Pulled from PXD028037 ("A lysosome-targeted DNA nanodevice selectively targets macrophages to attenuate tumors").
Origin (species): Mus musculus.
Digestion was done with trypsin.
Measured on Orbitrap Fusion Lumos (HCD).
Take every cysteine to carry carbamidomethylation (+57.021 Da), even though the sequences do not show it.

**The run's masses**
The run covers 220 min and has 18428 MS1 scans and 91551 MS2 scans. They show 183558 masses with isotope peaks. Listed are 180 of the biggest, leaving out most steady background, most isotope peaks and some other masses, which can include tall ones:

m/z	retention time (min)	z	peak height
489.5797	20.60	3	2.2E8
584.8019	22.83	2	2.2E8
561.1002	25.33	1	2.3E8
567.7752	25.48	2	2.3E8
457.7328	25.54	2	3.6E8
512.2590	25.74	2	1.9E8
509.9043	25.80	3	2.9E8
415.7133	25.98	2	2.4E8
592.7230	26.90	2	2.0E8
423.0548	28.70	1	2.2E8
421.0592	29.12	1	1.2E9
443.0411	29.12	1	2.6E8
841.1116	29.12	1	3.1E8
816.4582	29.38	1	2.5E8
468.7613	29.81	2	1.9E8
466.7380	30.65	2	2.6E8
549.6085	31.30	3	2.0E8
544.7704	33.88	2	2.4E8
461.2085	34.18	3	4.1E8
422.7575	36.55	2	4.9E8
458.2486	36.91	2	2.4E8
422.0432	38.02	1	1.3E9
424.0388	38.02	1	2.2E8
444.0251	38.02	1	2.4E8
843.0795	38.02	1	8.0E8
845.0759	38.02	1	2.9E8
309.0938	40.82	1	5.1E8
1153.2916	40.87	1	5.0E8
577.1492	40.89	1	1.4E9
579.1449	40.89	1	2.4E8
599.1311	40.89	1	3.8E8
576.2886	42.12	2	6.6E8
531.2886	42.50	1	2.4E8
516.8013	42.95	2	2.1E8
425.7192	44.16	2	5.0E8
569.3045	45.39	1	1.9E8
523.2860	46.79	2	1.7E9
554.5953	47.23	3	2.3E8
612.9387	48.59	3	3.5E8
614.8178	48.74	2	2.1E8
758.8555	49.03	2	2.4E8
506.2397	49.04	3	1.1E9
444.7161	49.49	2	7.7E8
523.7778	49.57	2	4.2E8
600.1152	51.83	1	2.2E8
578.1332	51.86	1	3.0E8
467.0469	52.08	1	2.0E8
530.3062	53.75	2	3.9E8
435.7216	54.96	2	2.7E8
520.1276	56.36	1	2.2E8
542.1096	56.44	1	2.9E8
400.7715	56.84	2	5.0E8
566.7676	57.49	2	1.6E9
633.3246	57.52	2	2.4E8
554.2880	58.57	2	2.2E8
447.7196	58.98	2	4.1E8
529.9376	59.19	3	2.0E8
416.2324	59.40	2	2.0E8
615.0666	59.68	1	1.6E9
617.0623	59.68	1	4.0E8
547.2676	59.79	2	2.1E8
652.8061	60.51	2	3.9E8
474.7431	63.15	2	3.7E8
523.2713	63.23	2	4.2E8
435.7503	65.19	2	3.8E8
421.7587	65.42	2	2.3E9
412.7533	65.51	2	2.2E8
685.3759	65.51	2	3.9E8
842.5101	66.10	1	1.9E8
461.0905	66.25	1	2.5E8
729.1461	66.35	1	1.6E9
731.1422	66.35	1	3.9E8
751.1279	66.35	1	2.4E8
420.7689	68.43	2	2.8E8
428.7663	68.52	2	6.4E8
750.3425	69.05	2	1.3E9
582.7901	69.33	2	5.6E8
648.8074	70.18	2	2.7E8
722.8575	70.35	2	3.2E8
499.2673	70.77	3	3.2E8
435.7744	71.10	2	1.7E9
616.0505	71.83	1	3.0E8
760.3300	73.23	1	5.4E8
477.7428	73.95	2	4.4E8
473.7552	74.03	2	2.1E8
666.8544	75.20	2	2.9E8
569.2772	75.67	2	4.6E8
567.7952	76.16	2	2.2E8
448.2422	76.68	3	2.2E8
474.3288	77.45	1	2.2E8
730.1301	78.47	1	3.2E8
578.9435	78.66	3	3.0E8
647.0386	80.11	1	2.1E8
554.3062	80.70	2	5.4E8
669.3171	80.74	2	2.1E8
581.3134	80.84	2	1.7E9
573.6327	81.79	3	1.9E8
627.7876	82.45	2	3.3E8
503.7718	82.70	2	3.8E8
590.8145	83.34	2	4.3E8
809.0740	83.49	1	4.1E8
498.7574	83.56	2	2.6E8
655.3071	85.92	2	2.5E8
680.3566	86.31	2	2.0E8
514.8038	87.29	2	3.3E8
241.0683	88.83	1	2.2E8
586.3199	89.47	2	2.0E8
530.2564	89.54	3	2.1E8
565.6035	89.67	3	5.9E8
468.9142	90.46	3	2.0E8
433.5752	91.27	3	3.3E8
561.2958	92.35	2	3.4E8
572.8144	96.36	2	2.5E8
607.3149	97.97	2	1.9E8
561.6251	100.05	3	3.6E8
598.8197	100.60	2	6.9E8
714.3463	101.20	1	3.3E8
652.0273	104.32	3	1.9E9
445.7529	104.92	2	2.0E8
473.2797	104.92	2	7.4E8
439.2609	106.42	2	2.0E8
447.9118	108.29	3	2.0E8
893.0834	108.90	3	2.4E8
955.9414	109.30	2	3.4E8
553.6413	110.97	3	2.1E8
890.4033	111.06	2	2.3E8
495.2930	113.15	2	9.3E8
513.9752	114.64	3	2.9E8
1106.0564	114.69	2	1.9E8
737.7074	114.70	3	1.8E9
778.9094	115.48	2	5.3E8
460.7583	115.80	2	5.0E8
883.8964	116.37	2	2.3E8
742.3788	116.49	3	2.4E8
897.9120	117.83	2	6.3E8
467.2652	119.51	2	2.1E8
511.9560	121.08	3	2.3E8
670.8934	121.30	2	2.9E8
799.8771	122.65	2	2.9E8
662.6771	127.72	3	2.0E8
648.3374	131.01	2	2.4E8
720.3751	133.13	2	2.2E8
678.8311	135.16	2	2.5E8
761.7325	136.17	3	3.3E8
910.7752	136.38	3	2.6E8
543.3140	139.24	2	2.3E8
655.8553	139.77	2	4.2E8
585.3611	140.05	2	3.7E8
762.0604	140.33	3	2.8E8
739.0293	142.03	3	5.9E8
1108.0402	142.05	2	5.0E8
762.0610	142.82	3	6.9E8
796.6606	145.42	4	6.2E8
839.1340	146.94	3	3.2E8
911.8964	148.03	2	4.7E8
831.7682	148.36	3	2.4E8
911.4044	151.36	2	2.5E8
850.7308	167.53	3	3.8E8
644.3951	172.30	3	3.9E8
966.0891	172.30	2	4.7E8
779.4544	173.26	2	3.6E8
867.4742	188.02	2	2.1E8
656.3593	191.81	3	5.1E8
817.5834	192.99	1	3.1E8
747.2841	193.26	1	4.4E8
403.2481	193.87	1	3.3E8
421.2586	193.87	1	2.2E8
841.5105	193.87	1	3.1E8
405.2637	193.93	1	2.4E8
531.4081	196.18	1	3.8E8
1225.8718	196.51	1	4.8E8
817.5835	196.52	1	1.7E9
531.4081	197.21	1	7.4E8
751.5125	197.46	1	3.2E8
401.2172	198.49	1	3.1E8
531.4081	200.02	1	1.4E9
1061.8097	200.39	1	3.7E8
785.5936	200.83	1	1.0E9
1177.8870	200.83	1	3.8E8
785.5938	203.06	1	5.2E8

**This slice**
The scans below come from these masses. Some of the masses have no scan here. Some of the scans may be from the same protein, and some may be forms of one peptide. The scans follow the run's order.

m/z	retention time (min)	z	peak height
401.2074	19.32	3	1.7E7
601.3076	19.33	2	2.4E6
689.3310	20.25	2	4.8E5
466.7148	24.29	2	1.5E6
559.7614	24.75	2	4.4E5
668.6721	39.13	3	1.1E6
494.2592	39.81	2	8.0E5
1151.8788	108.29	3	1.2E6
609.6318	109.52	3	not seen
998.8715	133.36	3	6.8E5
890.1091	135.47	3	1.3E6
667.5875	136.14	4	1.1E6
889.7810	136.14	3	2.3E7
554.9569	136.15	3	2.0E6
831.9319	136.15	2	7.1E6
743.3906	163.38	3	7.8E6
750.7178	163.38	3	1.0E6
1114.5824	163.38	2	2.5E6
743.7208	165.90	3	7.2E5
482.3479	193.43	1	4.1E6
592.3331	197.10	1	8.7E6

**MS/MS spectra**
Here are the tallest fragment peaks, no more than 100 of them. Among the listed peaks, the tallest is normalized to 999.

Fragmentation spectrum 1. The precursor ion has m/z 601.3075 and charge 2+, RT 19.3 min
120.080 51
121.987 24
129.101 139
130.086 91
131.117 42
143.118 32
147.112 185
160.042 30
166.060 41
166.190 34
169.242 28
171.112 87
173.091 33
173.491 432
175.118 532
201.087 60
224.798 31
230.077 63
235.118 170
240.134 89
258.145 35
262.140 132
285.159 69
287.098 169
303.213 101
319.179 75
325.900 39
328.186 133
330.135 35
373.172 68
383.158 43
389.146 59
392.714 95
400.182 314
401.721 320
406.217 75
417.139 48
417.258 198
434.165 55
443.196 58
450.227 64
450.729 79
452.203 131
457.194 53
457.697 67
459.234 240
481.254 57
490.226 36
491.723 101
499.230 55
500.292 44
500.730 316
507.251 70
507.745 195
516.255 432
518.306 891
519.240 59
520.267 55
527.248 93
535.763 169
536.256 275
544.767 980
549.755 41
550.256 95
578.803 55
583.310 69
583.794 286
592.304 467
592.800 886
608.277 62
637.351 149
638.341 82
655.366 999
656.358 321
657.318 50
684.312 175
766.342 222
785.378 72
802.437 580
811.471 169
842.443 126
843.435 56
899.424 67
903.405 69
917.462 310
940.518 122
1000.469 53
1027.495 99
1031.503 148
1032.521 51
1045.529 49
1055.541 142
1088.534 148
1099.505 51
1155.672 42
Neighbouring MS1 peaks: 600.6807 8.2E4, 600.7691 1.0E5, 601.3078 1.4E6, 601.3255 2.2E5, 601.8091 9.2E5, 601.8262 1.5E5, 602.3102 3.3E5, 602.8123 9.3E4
Leading candidate: LGNDFHTNKR 99%
Identified fragments: imm(F) at 120.080 | a2 at 143.118 | b2 at 171.112 | y1 at 175.118 | int. ND at 230.077 | b3 at 285.159 | int. GND at 287.098 | y2 at 303.213 | y5-H2O^2 at 319.179 | y5^2 at 328.186 | b4-NH3 at 383.158 | y6-H2O^2 at 392.714 | b4 at 400.182 | y6^2 at 401.721 | y3 at 417.258 | int. GNDF at 434.165 | y7-H2O^2 at 450.227 | y7^2 at 459.234 | int. HTNK at 481.254 | y4-H2O at 500.292 | y8-H2O^2 at 507.251 | y8-NH3^2 at 507.745 | y8^2 at 516.255 | y4 at 518.306 | y9-H2O^2 at 535.763 | y9-NH3^2 at 536.256 | y9^2 at 544.767 | p-H2O^2 at 592.304 | p-NH3^2 at 592.800 | y5-H2O at 637.351 | y5-NH3 at 638.341 | y5 at 655.366 | b6 at 684.312 | y6 at 802.437 | y7 at 917.462 | b9 at 1027.495 | y8 at 1031.503 | y9 at 1088.534

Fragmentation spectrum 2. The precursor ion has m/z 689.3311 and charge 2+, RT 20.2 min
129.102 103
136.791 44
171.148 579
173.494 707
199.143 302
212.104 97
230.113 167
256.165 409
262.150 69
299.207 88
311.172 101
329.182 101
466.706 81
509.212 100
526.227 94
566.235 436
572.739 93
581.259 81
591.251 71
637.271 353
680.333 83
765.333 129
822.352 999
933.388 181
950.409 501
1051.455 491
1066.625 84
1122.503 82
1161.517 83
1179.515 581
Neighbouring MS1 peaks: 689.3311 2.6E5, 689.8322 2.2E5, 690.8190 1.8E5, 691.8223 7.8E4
Leading candidate: VVGATQGQAGSCSR 99%
Identified fragments: a2 at 171.148 | b2 at 199.143 | int. TQ-H2O at 212.104 | int. TQ at 230.113 | b3 at 256.165 | y2 at 262.150 | int. VGAT at 329.182 | y9-H2O^2 at 466.706 | y4 at 509.212 | y10^2 at 526.227 | y5 at 566.235 | y12-H2O^2 at 581.259 | y6 at 637.271 | y7 at 765.333 | y8 at 822.352 | y9-NH3 at 933.388 | y9 at 950.409 | y10 at 1051.455 | y11 at 1122.503 | y12 at 1179.515

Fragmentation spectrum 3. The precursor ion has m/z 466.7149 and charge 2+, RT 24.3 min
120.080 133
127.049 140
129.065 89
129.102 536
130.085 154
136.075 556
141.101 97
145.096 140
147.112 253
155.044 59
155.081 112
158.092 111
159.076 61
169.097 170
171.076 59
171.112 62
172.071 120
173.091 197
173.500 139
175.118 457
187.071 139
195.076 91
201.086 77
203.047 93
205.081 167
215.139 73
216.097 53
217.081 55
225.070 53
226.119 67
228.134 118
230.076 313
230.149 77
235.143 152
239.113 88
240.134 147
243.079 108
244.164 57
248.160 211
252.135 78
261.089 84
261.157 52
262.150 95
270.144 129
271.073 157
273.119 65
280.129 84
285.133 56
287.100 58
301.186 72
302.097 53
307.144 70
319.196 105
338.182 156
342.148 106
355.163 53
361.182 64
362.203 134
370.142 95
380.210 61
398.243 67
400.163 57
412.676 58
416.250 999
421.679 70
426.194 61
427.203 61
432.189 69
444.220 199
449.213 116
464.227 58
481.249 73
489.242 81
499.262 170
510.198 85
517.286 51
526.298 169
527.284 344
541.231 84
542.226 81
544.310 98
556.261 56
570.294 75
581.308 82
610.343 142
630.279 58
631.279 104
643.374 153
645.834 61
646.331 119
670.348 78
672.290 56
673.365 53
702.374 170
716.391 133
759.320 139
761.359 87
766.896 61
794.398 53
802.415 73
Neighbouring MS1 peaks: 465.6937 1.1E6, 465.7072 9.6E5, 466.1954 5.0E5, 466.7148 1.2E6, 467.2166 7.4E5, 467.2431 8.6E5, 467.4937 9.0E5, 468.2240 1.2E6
Leading candidate: GNDFHTNK 90%
Identified fragments: imm(F) at 120.080 | y1-H2O at 129.102 | y1-NH3 at 130.085 | y1 at 147.112 | b2-NH3 at 155.044 | b2 at 172.071 | y2 at 261.157 | b3 at 287.100 | y3 at 362.203 | y4-H2O at 481.249 | y4 at 499.262 | y5 at 646.331 | y6 at 761.359

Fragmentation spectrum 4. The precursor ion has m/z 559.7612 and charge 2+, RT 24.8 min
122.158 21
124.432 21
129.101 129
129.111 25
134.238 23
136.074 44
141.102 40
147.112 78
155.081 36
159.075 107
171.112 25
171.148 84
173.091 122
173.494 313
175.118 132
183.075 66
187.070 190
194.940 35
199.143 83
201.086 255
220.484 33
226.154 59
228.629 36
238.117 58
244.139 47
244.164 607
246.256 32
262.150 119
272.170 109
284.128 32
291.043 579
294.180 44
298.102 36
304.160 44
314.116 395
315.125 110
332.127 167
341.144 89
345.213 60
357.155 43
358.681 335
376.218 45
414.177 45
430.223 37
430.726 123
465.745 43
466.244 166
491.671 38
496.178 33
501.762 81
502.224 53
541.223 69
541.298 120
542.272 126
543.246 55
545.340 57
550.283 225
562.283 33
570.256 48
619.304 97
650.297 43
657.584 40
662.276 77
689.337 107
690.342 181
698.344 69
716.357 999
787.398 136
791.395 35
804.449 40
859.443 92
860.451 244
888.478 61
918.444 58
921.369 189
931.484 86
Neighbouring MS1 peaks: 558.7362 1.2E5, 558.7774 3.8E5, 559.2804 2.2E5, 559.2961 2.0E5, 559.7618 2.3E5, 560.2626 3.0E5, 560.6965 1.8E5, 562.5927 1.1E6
Leading candidate: EAMAPGADTQK 99%
Identified fragments: y1-H2O at 129.101 | y1 at 147.112 | a2 at 173.091 | b2-H2O at 183.075 | b2 at 201.086 | b3-H2O at 314.116 | b3 at 332.127 | int. PGAD at 341.144 | y7^2 at 358.681 | y3 at 376.218 | y5 at 562.283 | int. PGADTQ at 570.256 | y6 at 619.304 | y7-H2O at 698.344 | y7 at 716.357 | y8 at 787.398 | y9 at 918.444

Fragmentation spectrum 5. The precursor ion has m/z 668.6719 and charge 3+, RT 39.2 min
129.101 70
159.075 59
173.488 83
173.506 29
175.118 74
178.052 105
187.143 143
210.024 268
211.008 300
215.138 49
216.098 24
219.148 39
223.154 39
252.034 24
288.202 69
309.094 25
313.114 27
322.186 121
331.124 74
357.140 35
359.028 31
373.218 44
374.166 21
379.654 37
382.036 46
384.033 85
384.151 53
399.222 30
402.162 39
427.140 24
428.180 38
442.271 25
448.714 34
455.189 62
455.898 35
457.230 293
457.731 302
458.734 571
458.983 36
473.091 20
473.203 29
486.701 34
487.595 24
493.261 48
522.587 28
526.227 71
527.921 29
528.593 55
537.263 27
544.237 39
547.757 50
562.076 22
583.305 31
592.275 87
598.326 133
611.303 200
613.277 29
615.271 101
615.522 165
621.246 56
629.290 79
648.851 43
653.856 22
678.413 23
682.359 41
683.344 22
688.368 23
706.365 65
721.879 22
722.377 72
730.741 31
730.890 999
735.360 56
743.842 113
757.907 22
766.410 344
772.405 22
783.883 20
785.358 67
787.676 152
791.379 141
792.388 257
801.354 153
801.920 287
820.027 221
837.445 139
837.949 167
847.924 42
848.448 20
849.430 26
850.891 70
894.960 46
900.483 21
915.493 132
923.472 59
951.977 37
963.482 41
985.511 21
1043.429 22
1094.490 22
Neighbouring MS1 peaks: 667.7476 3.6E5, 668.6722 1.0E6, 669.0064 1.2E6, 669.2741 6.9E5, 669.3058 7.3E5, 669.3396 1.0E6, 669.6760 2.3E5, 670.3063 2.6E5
Leading candidate: TGGDAAAPGAAGTQAELPHRR 99%
Identified fragments: b2 at 159.075 | y1 at 175.118 | b3 at 216.098 | b4-H2O at 313.114 | b4 at 331.124 | a5 at 374.166 | b5-H2O at 384.151 | b5 at 402.162 | b6-H2O at 455.189 | b6 at 473.203 | b7-H2O at 526.227 | b7 at 544.237 | y12^2 at 653.856 | y5 at 678.413 | y13^2 at 682.359 | y14-H2O^2 at 721.879 | y14-NH3^2 at 722.377 | y14^2 at 730.890 | y15-NH3^2 at 757.907 | y15^2 at 766.410 | y16^2 at 801.920 | y17^2 at 837.445 | y17^2 iso1 at 837.949 | y18^2 at 894.960 | y19^2 at 923.472 | y20^2 at 951.977

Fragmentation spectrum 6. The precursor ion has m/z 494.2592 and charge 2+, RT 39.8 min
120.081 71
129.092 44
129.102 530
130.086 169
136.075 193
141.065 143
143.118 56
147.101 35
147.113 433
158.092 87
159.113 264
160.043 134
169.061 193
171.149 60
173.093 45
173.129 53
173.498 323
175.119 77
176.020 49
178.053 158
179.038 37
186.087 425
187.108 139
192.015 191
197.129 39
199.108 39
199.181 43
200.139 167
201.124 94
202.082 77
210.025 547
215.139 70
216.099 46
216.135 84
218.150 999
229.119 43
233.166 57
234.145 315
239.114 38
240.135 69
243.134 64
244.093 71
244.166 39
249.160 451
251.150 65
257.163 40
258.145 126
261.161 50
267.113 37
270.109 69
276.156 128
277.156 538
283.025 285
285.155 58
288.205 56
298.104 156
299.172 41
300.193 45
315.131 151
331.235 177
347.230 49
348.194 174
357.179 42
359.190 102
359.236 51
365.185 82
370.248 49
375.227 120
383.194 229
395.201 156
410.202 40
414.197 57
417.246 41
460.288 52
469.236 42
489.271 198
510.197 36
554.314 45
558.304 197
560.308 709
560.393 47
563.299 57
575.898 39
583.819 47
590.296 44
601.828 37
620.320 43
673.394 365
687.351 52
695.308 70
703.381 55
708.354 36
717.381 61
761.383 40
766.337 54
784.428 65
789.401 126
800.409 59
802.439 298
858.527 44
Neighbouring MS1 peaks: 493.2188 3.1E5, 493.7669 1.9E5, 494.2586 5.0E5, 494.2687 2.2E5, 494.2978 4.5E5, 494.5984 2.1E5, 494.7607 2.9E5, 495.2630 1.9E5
Leading candidate: ANELANVEK 99%
Identified fragments: y1-H2O at 129.102 | y1-NH3 at 130.086 | y1 at 147.113 | a2 at 158.092 | b2-NH3 at 169.061 | b2 at 186.087 | y2-H2O at 258.145 | y2 at 276.156 | int. ANV at 285.155 | b3-NH3 at 298.104 | int. LAN at 299.172 | b3 at 315.131 | int. NEL at 357.179 | y3 at 375.227 | b4-H2O at 410.202 | y4 at 489.271 | y5 at 560.308 | y6 at 673.394 | y7-H2O at 784.428 | y7 at 802.439

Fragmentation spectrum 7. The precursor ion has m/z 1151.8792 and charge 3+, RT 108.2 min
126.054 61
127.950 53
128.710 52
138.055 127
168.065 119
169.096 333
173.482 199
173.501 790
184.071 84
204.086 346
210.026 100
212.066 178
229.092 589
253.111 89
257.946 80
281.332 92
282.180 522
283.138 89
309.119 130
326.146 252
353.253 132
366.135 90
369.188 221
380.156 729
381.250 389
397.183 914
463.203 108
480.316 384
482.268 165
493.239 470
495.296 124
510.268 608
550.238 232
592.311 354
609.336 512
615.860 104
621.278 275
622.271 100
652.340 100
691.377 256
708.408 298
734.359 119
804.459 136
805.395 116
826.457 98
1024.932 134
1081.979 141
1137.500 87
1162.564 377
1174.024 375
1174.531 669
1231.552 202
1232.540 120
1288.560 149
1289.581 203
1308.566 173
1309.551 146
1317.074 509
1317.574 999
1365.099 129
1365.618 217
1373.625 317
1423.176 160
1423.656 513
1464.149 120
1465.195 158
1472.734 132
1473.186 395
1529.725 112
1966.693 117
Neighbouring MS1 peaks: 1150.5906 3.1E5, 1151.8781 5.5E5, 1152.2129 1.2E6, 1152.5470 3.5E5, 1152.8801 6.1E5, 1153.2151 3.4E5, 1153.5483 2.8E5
Leading candidate: NNPAIVVIGNN[+0.9840]GQINYDHQNDGATQALASCQR 75%; else NNPAIVVIGNNGQIN[+0.9840]YDHQNDGATQALASCQR 10%; else NNPAIVVIGNNGQINYDHQN[+0.9840]DGATQALASCQR 10%
Localization is not certain.
Identified fragments (best match): int. PA at 169.096 | b2-NH3 at 212.066 | b2 at 229.092 | int. PAI at 282.180 | int. NPA at 283.138 | b3-NH3 at 309.119 | b3 at 326.146 | a4 at 369.188 | b4-NH3 at 380.156 | int. PAIV at 381.250 | b4 at 397.183 | y3 at 463.203 | int. PAIVV at 480.316 | b5-NH3 at 493.239 | b5 at 510.268 | y4 at 550.238 | b6-NH3 at 592.311 | b6 at 609.336 | y5 at 621.278 | b7-NH3 at 691.377 | b7 at 708.408 | y6 at 734.359 | b8-NH3 at 804.459 | y7 at 805.395 | y18^2 at 1024.932 | y11 at 1162.564 | y21^2 at 1174.024 | y21^2 iso1 at 1174.531 | y22^2 at 1231.552 | y23^2 at 1288.560 | y24-NH3^2 at 1308.566 | y24^2 at 1317.074 | y24^2 iso1 at 1317.574 | y25-NH3^2 at 1365.099 | y25^2 at 1373.625 | y26^2 at 1423.176 | y27-NH3^2 at 1464.149

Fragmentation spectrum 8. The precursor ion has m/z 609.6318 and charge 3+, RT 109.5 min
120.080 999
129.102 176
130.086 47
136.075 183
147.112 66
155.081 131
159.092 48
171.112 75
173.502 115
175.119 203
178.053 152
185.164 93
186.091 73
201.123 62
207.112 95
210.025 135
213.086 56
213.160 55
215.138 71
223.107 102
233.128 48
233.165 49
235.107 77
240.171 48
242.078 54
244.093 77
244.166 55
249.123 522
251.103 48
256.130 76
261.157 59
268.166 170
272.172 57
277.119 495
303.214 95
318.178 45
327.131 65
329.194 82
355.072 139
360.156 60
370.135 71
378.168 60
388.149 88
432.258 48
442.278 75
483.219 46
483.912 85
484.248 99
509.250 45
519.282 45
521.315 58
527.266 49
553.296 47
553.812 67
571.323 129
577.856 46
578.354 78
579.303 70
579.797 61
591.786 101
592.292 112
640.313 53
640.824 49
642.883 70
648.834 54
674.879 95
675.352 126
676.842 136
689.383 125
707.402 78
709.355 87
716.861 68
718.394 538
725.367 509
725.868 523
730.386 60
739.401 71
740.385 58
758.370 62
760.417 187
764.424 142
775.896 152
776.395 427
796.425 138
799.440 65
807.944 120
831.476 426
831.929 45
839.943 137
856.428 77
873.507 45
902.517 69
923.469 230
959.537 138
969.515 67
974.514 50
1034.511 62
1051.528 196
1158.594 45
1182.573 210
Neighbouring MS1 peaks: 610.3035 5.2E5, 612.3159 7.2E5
Leading candidate: FETPGIMQFTNEEKR 99%
Identified fragments: imm(F) at 120.080 | y1 at 175.119 | a2 at 249.123 | int. TPG at 256.130 | int. PGI at 268.166 | b2 at 277.119 | y2 at 303.214 | b3-H2O at 360.156 | b3 at 378.168 | y3 at 432.258 | y12^3 at 483.912 | y12^3 iso1 at 484.248 | int. PGIMQ at 527.266 | y9^2 at 591.786 | y9^2 iso1 at 592.292 | y5 at 675.352 | y11^2 at 676.842 | y12-NH3^2 at 716.861 | y12^2 at 725.367 | y12^2 iso1 at 725.868 | y6-H2O at 758.370 | y13^2 at 775.896 | y6 at 776.395 | y7 at 923.469 | y8-NH3 at 1034.511 | y8 at 1051.528 | y9 at 1182.573

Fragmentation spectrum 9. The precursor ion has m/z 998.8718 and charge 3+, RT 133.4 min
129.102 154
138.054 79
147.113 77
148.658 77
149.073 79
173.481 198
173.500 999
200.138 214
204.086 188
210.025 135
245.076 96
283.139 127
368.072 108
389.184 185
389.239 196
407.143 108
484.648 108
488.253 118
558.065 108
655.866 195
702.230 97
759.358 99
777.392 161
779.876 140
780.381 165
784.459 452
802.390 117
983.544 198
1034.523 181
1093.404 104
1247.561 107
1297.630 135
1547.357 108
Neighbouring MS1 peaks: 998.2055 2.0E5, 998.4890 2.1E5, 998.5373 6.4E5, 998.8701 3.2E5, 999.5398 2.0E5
Leading candidate: unknown

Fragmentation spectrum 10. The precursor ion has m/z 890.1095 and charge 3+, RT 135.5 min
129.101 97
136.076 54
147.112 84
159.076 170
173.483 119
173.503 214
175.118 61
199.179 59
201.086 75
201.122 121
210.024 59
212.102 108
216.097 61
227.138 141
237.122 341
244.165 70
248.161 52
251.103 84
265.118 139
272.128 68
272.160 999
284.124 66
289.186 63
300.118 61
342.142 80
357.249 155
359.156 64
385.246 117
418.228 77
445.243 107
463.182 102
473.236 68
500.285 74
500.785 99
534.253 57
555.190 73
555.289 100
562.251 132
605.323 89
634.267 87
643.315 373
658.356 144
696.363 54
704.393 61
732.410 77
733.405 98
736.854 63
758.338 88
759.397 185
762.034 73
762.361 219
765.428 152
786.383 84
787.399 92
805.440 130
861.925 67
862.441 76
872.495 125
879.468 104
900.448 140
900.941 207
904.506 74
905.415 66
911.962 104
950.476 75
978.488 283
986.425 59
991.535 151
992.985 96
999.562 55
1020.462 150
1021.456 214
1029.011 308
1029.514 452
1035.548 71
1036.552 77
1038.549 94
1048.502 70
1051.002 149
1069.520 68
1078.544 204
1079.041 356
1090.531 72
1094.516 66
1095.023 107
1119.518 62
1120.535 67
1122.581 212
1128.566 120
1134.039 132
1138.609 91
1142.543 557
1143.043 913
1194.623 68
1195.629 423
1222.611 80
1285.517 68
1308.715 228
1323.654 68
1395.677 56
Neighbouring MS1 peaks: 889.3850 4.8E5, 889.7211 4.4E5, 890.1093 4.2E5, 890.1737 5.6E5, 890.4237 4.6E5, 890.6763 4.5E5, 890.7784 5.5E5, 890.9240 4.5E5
Leading candidate: TGLIPSN[+0.9840]YVAEQAESIDNPLHEAAK 98%
Identified fragments: y1-H2O at 129.101 | imm(Y) at 136.076 | y1 at 147.112 | b2 at 159.076 | y2-NH3 at 201.122 | a3 at 244.165 | b3 at 272.160 | y3 at 289.186 | int. PSN[+0.9840] at 300.118 | a4 at 357.249 | b4 at 385.246 | y4 at 418.228 | int. PSN[+0.9840]Y at 463.182 | y5 at 555.289 | int. PSN[+0.9840]YV at 562.251 | y7 at 765.428 | y16^2 at 861.925 | y8-NH3 at 862.441 | y8 at 879.468 | y18^2 at 992.985 | y10-NH3 at 1090.531 | b11-H2O at 1128.566 | y21-NH3^2 at 1134.039 | y21^2 at 1142.543 | y21^2 iso1 at 1143.043 | y11 at 1194.623 | y12 at 1323.654

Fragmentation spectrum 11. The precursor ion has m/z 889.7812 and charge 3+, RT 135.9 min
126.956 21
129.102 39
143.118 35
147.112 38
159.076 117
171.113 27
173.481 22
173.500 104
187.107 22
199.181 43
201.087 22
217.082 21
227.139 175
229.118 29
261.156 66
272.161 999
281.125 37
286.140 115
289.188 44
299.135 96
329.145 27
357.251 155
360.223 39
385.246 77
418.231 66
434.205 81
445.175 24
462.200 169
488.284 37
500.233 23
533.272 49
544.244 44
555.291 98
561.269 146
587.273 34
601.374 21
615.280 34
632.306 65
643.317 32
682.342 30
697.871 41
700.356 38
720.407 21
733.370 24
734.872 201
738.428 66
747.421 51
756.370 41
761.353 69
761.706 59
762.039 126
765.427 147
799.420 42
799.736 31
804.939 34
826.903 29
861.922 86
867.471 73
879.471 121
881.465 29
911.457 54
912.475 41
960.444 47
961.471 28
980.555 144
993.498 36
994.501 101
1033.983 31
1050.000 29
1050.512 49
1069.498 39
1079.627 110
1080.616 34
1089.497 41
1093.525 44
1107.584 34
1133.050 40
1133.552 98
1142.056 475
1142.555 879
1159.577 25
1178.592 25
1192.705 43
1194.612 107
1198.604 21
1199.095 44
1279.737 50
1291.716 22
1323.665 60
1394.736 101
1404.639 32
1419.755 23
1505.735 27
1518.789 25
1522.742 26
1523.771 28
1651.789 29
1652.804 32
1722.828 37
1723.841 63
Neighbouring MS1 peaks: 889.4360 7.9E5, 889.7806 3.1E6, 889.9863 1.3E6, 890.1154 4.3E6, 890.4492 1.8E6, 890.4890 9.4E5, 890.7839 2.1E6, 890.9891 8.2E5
Relative to scan 10, this peptide measures about 0.98 Da lighter. Recurring here: that scan's y3, y4, y5, y7, y8, y11, y12 and y16^2. Shifted by that mass, divided by the ion's charge: scan 10's y21^2 to 1142.056.
Leading candidate: TGLIPSNYVAEQAESIDNPLHEAAK 99%
Identified fragments: y1-H2O at 129.102 | y1 at 147.112 | b2 at 159.076 | b3 at 272.161 | int. PSN-H2O at 281.125 | y3 at 289.188 | int. PSN at 299.135 | int. AEQ at 329.145 | a4 at 357.251 | b4 at 385.246 | y4 at 418.231 | int. PSNY at 462.200 | y5 at 555.291 | int. PSNYV at 561.269 | int. PSNYVA at 632.306 | y7-H2O at 747.421 | y7 at 765.427 | y16^2 at 861.922 | y8 at 879.471 | y17^2 at 911.457 | y9 at 994.501 | y19^2 at 1050.000 | y20^2 at 1093.525 | y10 at 1107.584 | y21-H2O^2 at 1133.050 | y21-NH3^2 at 1133.552 | y21^2 at 1142.056 | y21^2 iso1 at 1142.555 | y11 at 1194.612 | y22^2 at 1198.604 | y22^2 iso1 at 1199.095 | y12 at 1323.665 | y14-NH3 at 1505.735 | y14 at 1522.742 | y15 at 1651.789 | y15 iso1 at 1652.804 | y16 at 1722.828 | y16 iso1 at 1723.841

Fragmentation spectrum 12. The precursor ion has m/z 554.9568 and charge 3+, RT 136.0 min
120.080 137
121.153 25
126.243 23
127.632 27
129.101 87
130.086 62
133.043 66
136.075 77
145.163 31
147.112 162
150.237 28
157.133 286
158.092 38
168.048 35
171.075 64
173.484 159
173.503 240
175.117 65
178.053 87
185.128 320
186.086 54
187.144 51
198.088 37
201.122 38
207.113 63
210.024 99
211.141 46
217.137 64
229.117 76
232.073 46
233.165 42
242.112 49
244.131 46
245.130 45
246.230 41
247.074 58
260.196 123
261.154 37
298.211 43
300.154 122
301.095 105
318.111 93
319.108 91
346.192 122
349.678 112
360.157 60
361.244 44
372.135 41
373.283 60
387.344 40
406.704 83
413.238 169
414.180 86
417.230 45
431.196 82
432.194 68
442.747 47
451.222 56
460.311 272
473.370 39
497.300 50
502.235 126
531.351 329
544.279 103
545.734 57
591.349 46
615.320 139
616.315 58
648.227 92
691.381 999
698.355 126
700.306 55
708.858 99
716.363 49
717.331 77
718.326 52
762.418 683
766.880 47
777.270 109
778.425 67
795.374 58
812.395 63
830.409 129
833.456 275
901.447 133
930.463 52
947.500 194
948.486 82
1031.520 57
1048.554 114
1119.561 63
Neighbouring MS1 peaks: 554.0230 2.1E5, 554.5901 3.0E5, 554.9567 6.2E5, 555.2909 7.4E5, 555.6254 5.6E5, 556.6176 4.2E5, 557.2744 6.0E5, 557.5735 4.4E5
Leading candidate: LALDMATNAACASLLK 99%
Identified fragments: y1-H2O at 129.101 | y1-NH3 at 130.086 | imm(C(cam)) at 133.043 | y1 at 147.112 | a2 at 157.133 | int. NA-CO at 158.092 | b2 at 185.128 | int. NA at 186.086 | y3^2 at 187.144 | int. SL at 201.122 | int. LD at 229.117 | int. DM at 247.074 | y2 at 260.196 | b3 at 298.211 | int. ALD at 300.154 | int. CAS-H2O at 301.095 | int. DMA at 318.111 | int. CAS at 319.108 | y6^2 at 346.192 | int. LDM at 360.157 | y3 at 373.283 | b4 at 413.238 | y8^2 at 417.230 | int. ALDM at 431.196 | int. CASL at 432.194 | y4 at 460.311 | y5 at 531.351 | b5 at 544.279 | b6 at 615.320 | y6 at 691.381 | b7-H2O at 698.355 | b7 at 716.363 | y7 at 762.418 | y15-NH3^2 at 766.880 | b8-H2O at 812.395 | b8 at 830.409 | y8 at 833.456 | b9 at 901.447 | y9-NH3 at 930.463 | y9 at 947.500 | y10-NH3 at 1031.520 | y10 at 1048.554

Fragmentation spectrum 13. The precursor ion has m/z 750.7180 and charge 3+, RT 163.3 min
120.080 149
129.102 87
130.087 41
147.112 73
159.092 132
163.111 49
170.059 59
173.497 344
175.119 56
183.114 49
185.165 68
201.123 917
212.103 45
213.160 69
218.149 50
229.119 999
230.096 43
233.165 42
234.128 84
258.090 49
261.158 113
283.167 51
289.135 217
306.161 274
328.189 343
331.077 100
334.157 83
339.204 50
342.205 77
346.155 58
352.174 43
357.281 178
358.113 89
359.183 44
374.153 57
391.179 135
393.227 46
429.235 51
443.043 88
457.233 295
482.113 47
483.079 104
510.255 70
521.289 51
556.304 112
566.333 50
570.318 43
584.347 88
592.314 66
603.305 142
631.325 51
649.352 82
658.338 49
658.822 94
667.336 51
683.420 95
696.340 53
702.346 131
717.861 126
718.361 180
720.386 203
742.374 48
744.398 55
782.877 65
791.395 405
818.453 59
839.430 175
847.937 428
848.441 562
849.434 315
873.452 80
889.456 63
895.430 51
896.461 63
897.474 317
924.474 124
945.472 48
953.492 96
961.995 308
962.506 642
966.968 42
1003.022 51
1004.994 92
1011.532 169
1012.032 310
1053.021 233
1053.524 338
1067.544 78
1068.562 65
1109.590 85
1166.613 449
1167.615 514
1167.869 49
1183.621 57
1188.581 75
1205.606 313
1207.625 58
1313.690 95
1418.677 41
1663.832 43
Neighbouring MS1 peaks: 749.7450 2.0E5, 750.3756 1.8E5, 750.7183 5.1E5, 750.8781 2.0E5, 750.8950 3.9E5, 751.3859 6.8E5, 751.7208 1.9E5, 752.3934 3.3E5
Leading candidate: DIVEVLFTQPNVELNQQNK and a sodium ion in place of a proton (+21.982 Da), position not fixed by the fragments 90%
Identified fragments: imm(F) at 120.080 | y1-H2O at 129.102 | y1-NH3 at 130.087 | y1 at 147.112 | a2 at 201.123 | b2 at 229.119 | y2 at 261.158 | b3 at 328.189 | int. IVE at 342.205 | b4 at 457.233 | b5 at 556.304 | y10^2 at 603.305 | y5 at 631.325 | y11-H2O^2 at 658.338 | y11-NH3^2 at 658.822 | y11^2 at 667.336 | y12^2 at 717.861 | y12^2 iso1 at 718.361 | y6 at 744.398 | y13-NH3^2 at 782.877 | y13^2 at 791.395 | y14-NH3^2 at 839.430 | y14^2 at 847.937 | y14^2 iso1 at 848.441 | y7 at 895.430 | y15^2 at 897.474 | y16-NH3^2 at 953.492 | y16^2 at 961.995 | y17-NH3^2 at 1003.022 | y17^2 at 1011.532 | y17^2 iso1 at 1012.032 | y10-NH3 at 1188.581 | y10 at 1205.606

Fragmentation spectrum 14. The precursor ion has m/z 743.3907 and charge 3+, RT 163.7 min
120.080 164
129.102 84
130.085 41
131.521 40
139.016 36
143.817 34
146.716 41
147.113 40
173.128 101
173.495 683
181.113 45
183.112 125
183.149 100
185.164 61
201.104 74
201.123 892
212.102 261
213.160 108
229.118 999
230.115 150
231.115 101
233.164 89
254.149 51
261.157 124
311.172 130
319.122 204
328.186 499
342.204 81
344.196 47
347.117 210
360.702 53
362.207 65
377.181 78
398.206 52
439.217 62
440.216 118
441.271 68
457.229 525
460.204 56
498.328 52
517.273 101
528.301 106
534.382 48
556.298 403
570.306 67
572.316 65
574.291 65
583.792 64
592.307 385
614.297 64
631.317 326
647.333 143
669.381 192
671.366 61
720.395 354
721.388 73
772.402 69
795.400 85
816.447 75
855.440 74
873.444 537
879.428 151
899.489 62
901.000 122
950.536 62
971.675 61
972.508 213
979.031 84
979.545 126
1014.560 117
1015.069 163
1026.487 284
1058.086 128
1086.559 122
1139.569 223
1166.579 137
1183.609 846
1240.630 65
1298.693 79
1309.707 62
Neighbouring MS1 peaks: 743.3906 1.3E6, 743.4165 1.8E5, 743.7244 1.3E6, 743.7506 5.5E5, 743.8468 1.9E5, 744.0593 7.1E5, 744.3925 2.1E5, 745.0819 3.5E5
Against scan 13, this peptide measures about 21.98 Da lighter. Shared peaks include scan 13's b2, b3, b4, b5, y1, y2 and y5. Moved by the same mass, divided by the ion's charge: that scan's y7 to 873.444, y10 to 1183.609, y10^2 to 592.307.
Leading candidate: DIVEVLFTQPNVELNQQNK 99%
Identified fragments: imm(F) at 120.080 | y1-H2O at 129.102 | y1-NH3 at 130.085 | y1 at 147.113 | int. IV-CO at 185.164 | a2 at 201.123 | int. PN at 212.102 | int. IV at 213.160 | b2 at 229.118 | int. TQ at 230.115 | y2 at 261.157 | int. PNV at 311.172 | b3 at 328.186 | int. IVE at 342.204 | int. LFT-H2O at 344.196 | int. LFT at 362.207 | int. FTQ at 377.181 | b4-H2O at 439.217 | int. PNVE at 440.216 | int. IVEV at 441.271 | b4 at 457.229 | y4 at 517.273 | a5 at 528.301 | b5 at 556.298 | y10-NH3^2 at 583.792 | y10^2 at 592.307 | y5 at 631.317 | y11-H2O^2 at 647.333 | b6 at 669.381 | b7 at 816.447 | y7-H2O at 855.440 | y7 at 873.444 | b8-H2O at 899.489 | y8 at 972.508 | y9 at 1086.559 | y10-NH3 at 1166.579 | y10 at 1183.609

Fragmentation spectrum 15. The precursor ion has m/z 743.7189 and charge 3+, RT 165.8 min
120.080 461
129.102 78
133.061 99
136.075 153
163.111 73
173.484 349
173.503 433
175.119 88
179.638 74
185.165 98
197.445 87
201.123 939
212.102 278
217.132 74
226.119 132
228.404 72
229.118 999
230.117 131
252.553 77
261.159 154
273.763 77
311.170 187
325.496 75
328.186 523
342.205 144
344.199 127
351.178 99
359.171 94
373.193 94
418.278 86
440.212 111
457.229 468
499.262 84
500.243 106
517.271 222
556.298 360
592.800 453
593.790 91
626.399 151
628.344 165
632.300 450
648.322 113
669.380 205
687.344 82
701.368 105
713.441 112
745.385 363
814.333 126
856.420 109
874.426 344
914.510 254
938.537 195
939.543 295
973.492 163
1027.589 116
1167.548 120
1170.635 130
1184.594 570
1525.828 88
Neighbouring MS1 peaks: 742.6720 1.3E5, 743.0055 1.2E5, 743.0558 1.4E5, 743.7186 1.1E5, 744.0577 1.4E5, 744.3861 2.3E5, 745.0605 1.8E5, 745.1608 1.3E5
Against scan 14, the neutral mass is about 0.98 Da heavier. Recurring here: that scan's b2, b3, b4, b5, b6, y2 and y4. Moved by the same mass, divided by the ion's charge: scan 14's y5 to 632.300, y7 to 874.426, y8 to 973.492, y10 to 1184.594, y10^2 to 592.800.
Leading candidate: DIVEVLFTQPNVELN[+0.9840]QQNK 99%
Identified fragments: imm(F) at 120.080 | y1-H2O at 129.102 | a2 at 201.123 | int. PN at 212.102 | int. QP at 226.119 | b2 at 229.118 | y2 at 261.159 | int. PNV at 311.170 | b3 at 328.186 | int. IVE at 342.205 | y6^2 at 373.193 | int. PNVE at 440.212 | b4 at 457.229 | y4-H2O at 499.262 | y4-NH3 at 500.243 | y4 at 517.271 | b5 at 556.298 | y10^2 at 592.800 | y5 at 632.300 | y11-NH3^2 at 648.322 | b6 at 669.380 | y6 at 745.385 | y7-H2O at 856.420 | y7 at 874.426 | y8 at 973.492 | y10-NH3 at 1167.548 | y10 at 1184.594

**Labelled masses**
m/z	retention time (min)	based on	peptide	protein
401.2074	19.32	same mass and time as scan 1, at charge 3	LGNDFHTNKR	Rps17
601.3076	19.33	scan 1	LGNDFHTNKR	Rps17
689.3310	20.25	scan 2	VVGATQGQAGSCSR	Eif4b
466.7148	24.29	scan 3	GNDFHTNK	Rps17
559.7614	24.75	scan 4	EAMAPGADTQK	Slc38a10
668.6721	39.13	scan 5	TGGDAAAPGAAGTQAELPHRR	Lman1
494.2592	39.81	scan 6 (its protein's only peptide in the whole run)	ANELANVEK	Smcr8 (rests on one peptide)
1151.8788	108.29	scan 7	NNPAIVVIGNN[+0.9840]GQINYDHQNDGATQALASCQR (site uncertain)	Lman1
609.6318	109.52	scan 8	FETPGIMQFTNEEKR	Ogdh
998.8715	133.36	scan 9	unlabelled	-
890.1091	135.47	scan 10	TGLIPSN[+0.9840]YVAEQAESIDNPLHEAAK	Ostf1
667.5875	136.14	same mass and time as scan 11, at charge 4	TGLIPSNYVAEQAESIDNPLHEAAK	Ostf1
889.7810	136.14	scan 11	TGLIPSNYVAEQAESIDNPLHEAAK	Ostf1
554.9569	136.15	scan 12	LALDMATNAACASLLK	Ostf1
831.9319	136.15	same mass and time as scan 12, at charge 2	LALDMATNAACASLLK	Ostf1
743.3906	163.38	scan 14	DIVEVLFTQPNVELNQQNK	Ostf1
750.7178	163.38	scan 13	DIVEVLFTQPNVELNQQNK and a sodium ion in place of a proton (+21.982 Da), position not fixed by the fragments	Ostf1
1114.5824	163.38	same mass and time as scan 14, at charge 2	DIVEVLFTQPNVELNQQNK	Ostf1
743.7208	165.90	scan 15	DIVEVLFTQPNVELN[+0.9840]QQNK	Ostf1
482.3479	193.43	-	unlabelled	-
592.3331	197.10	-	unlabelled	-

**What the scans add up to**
- Scans 1 and 3: 2 peptides of Small ribosomal subunit protein eS17 (Rps17, P63276). These scans cover residues 24-33 of its 135 residues.
- Scans 5 and 7: 2 peptides of Protein ERGIC-53 (Lman1, Q9D0F3). These scans cover residues 33-53 and 169-200 of its 517 residues.
- Scans 10, 11, 12, 13, 14 and 15: 3 peptides of Osteoclast-stimulating factor 1 (Ostf1, Q62422). These scans cover residues 58-82, 120-138 and 175-190 of its 215 residues.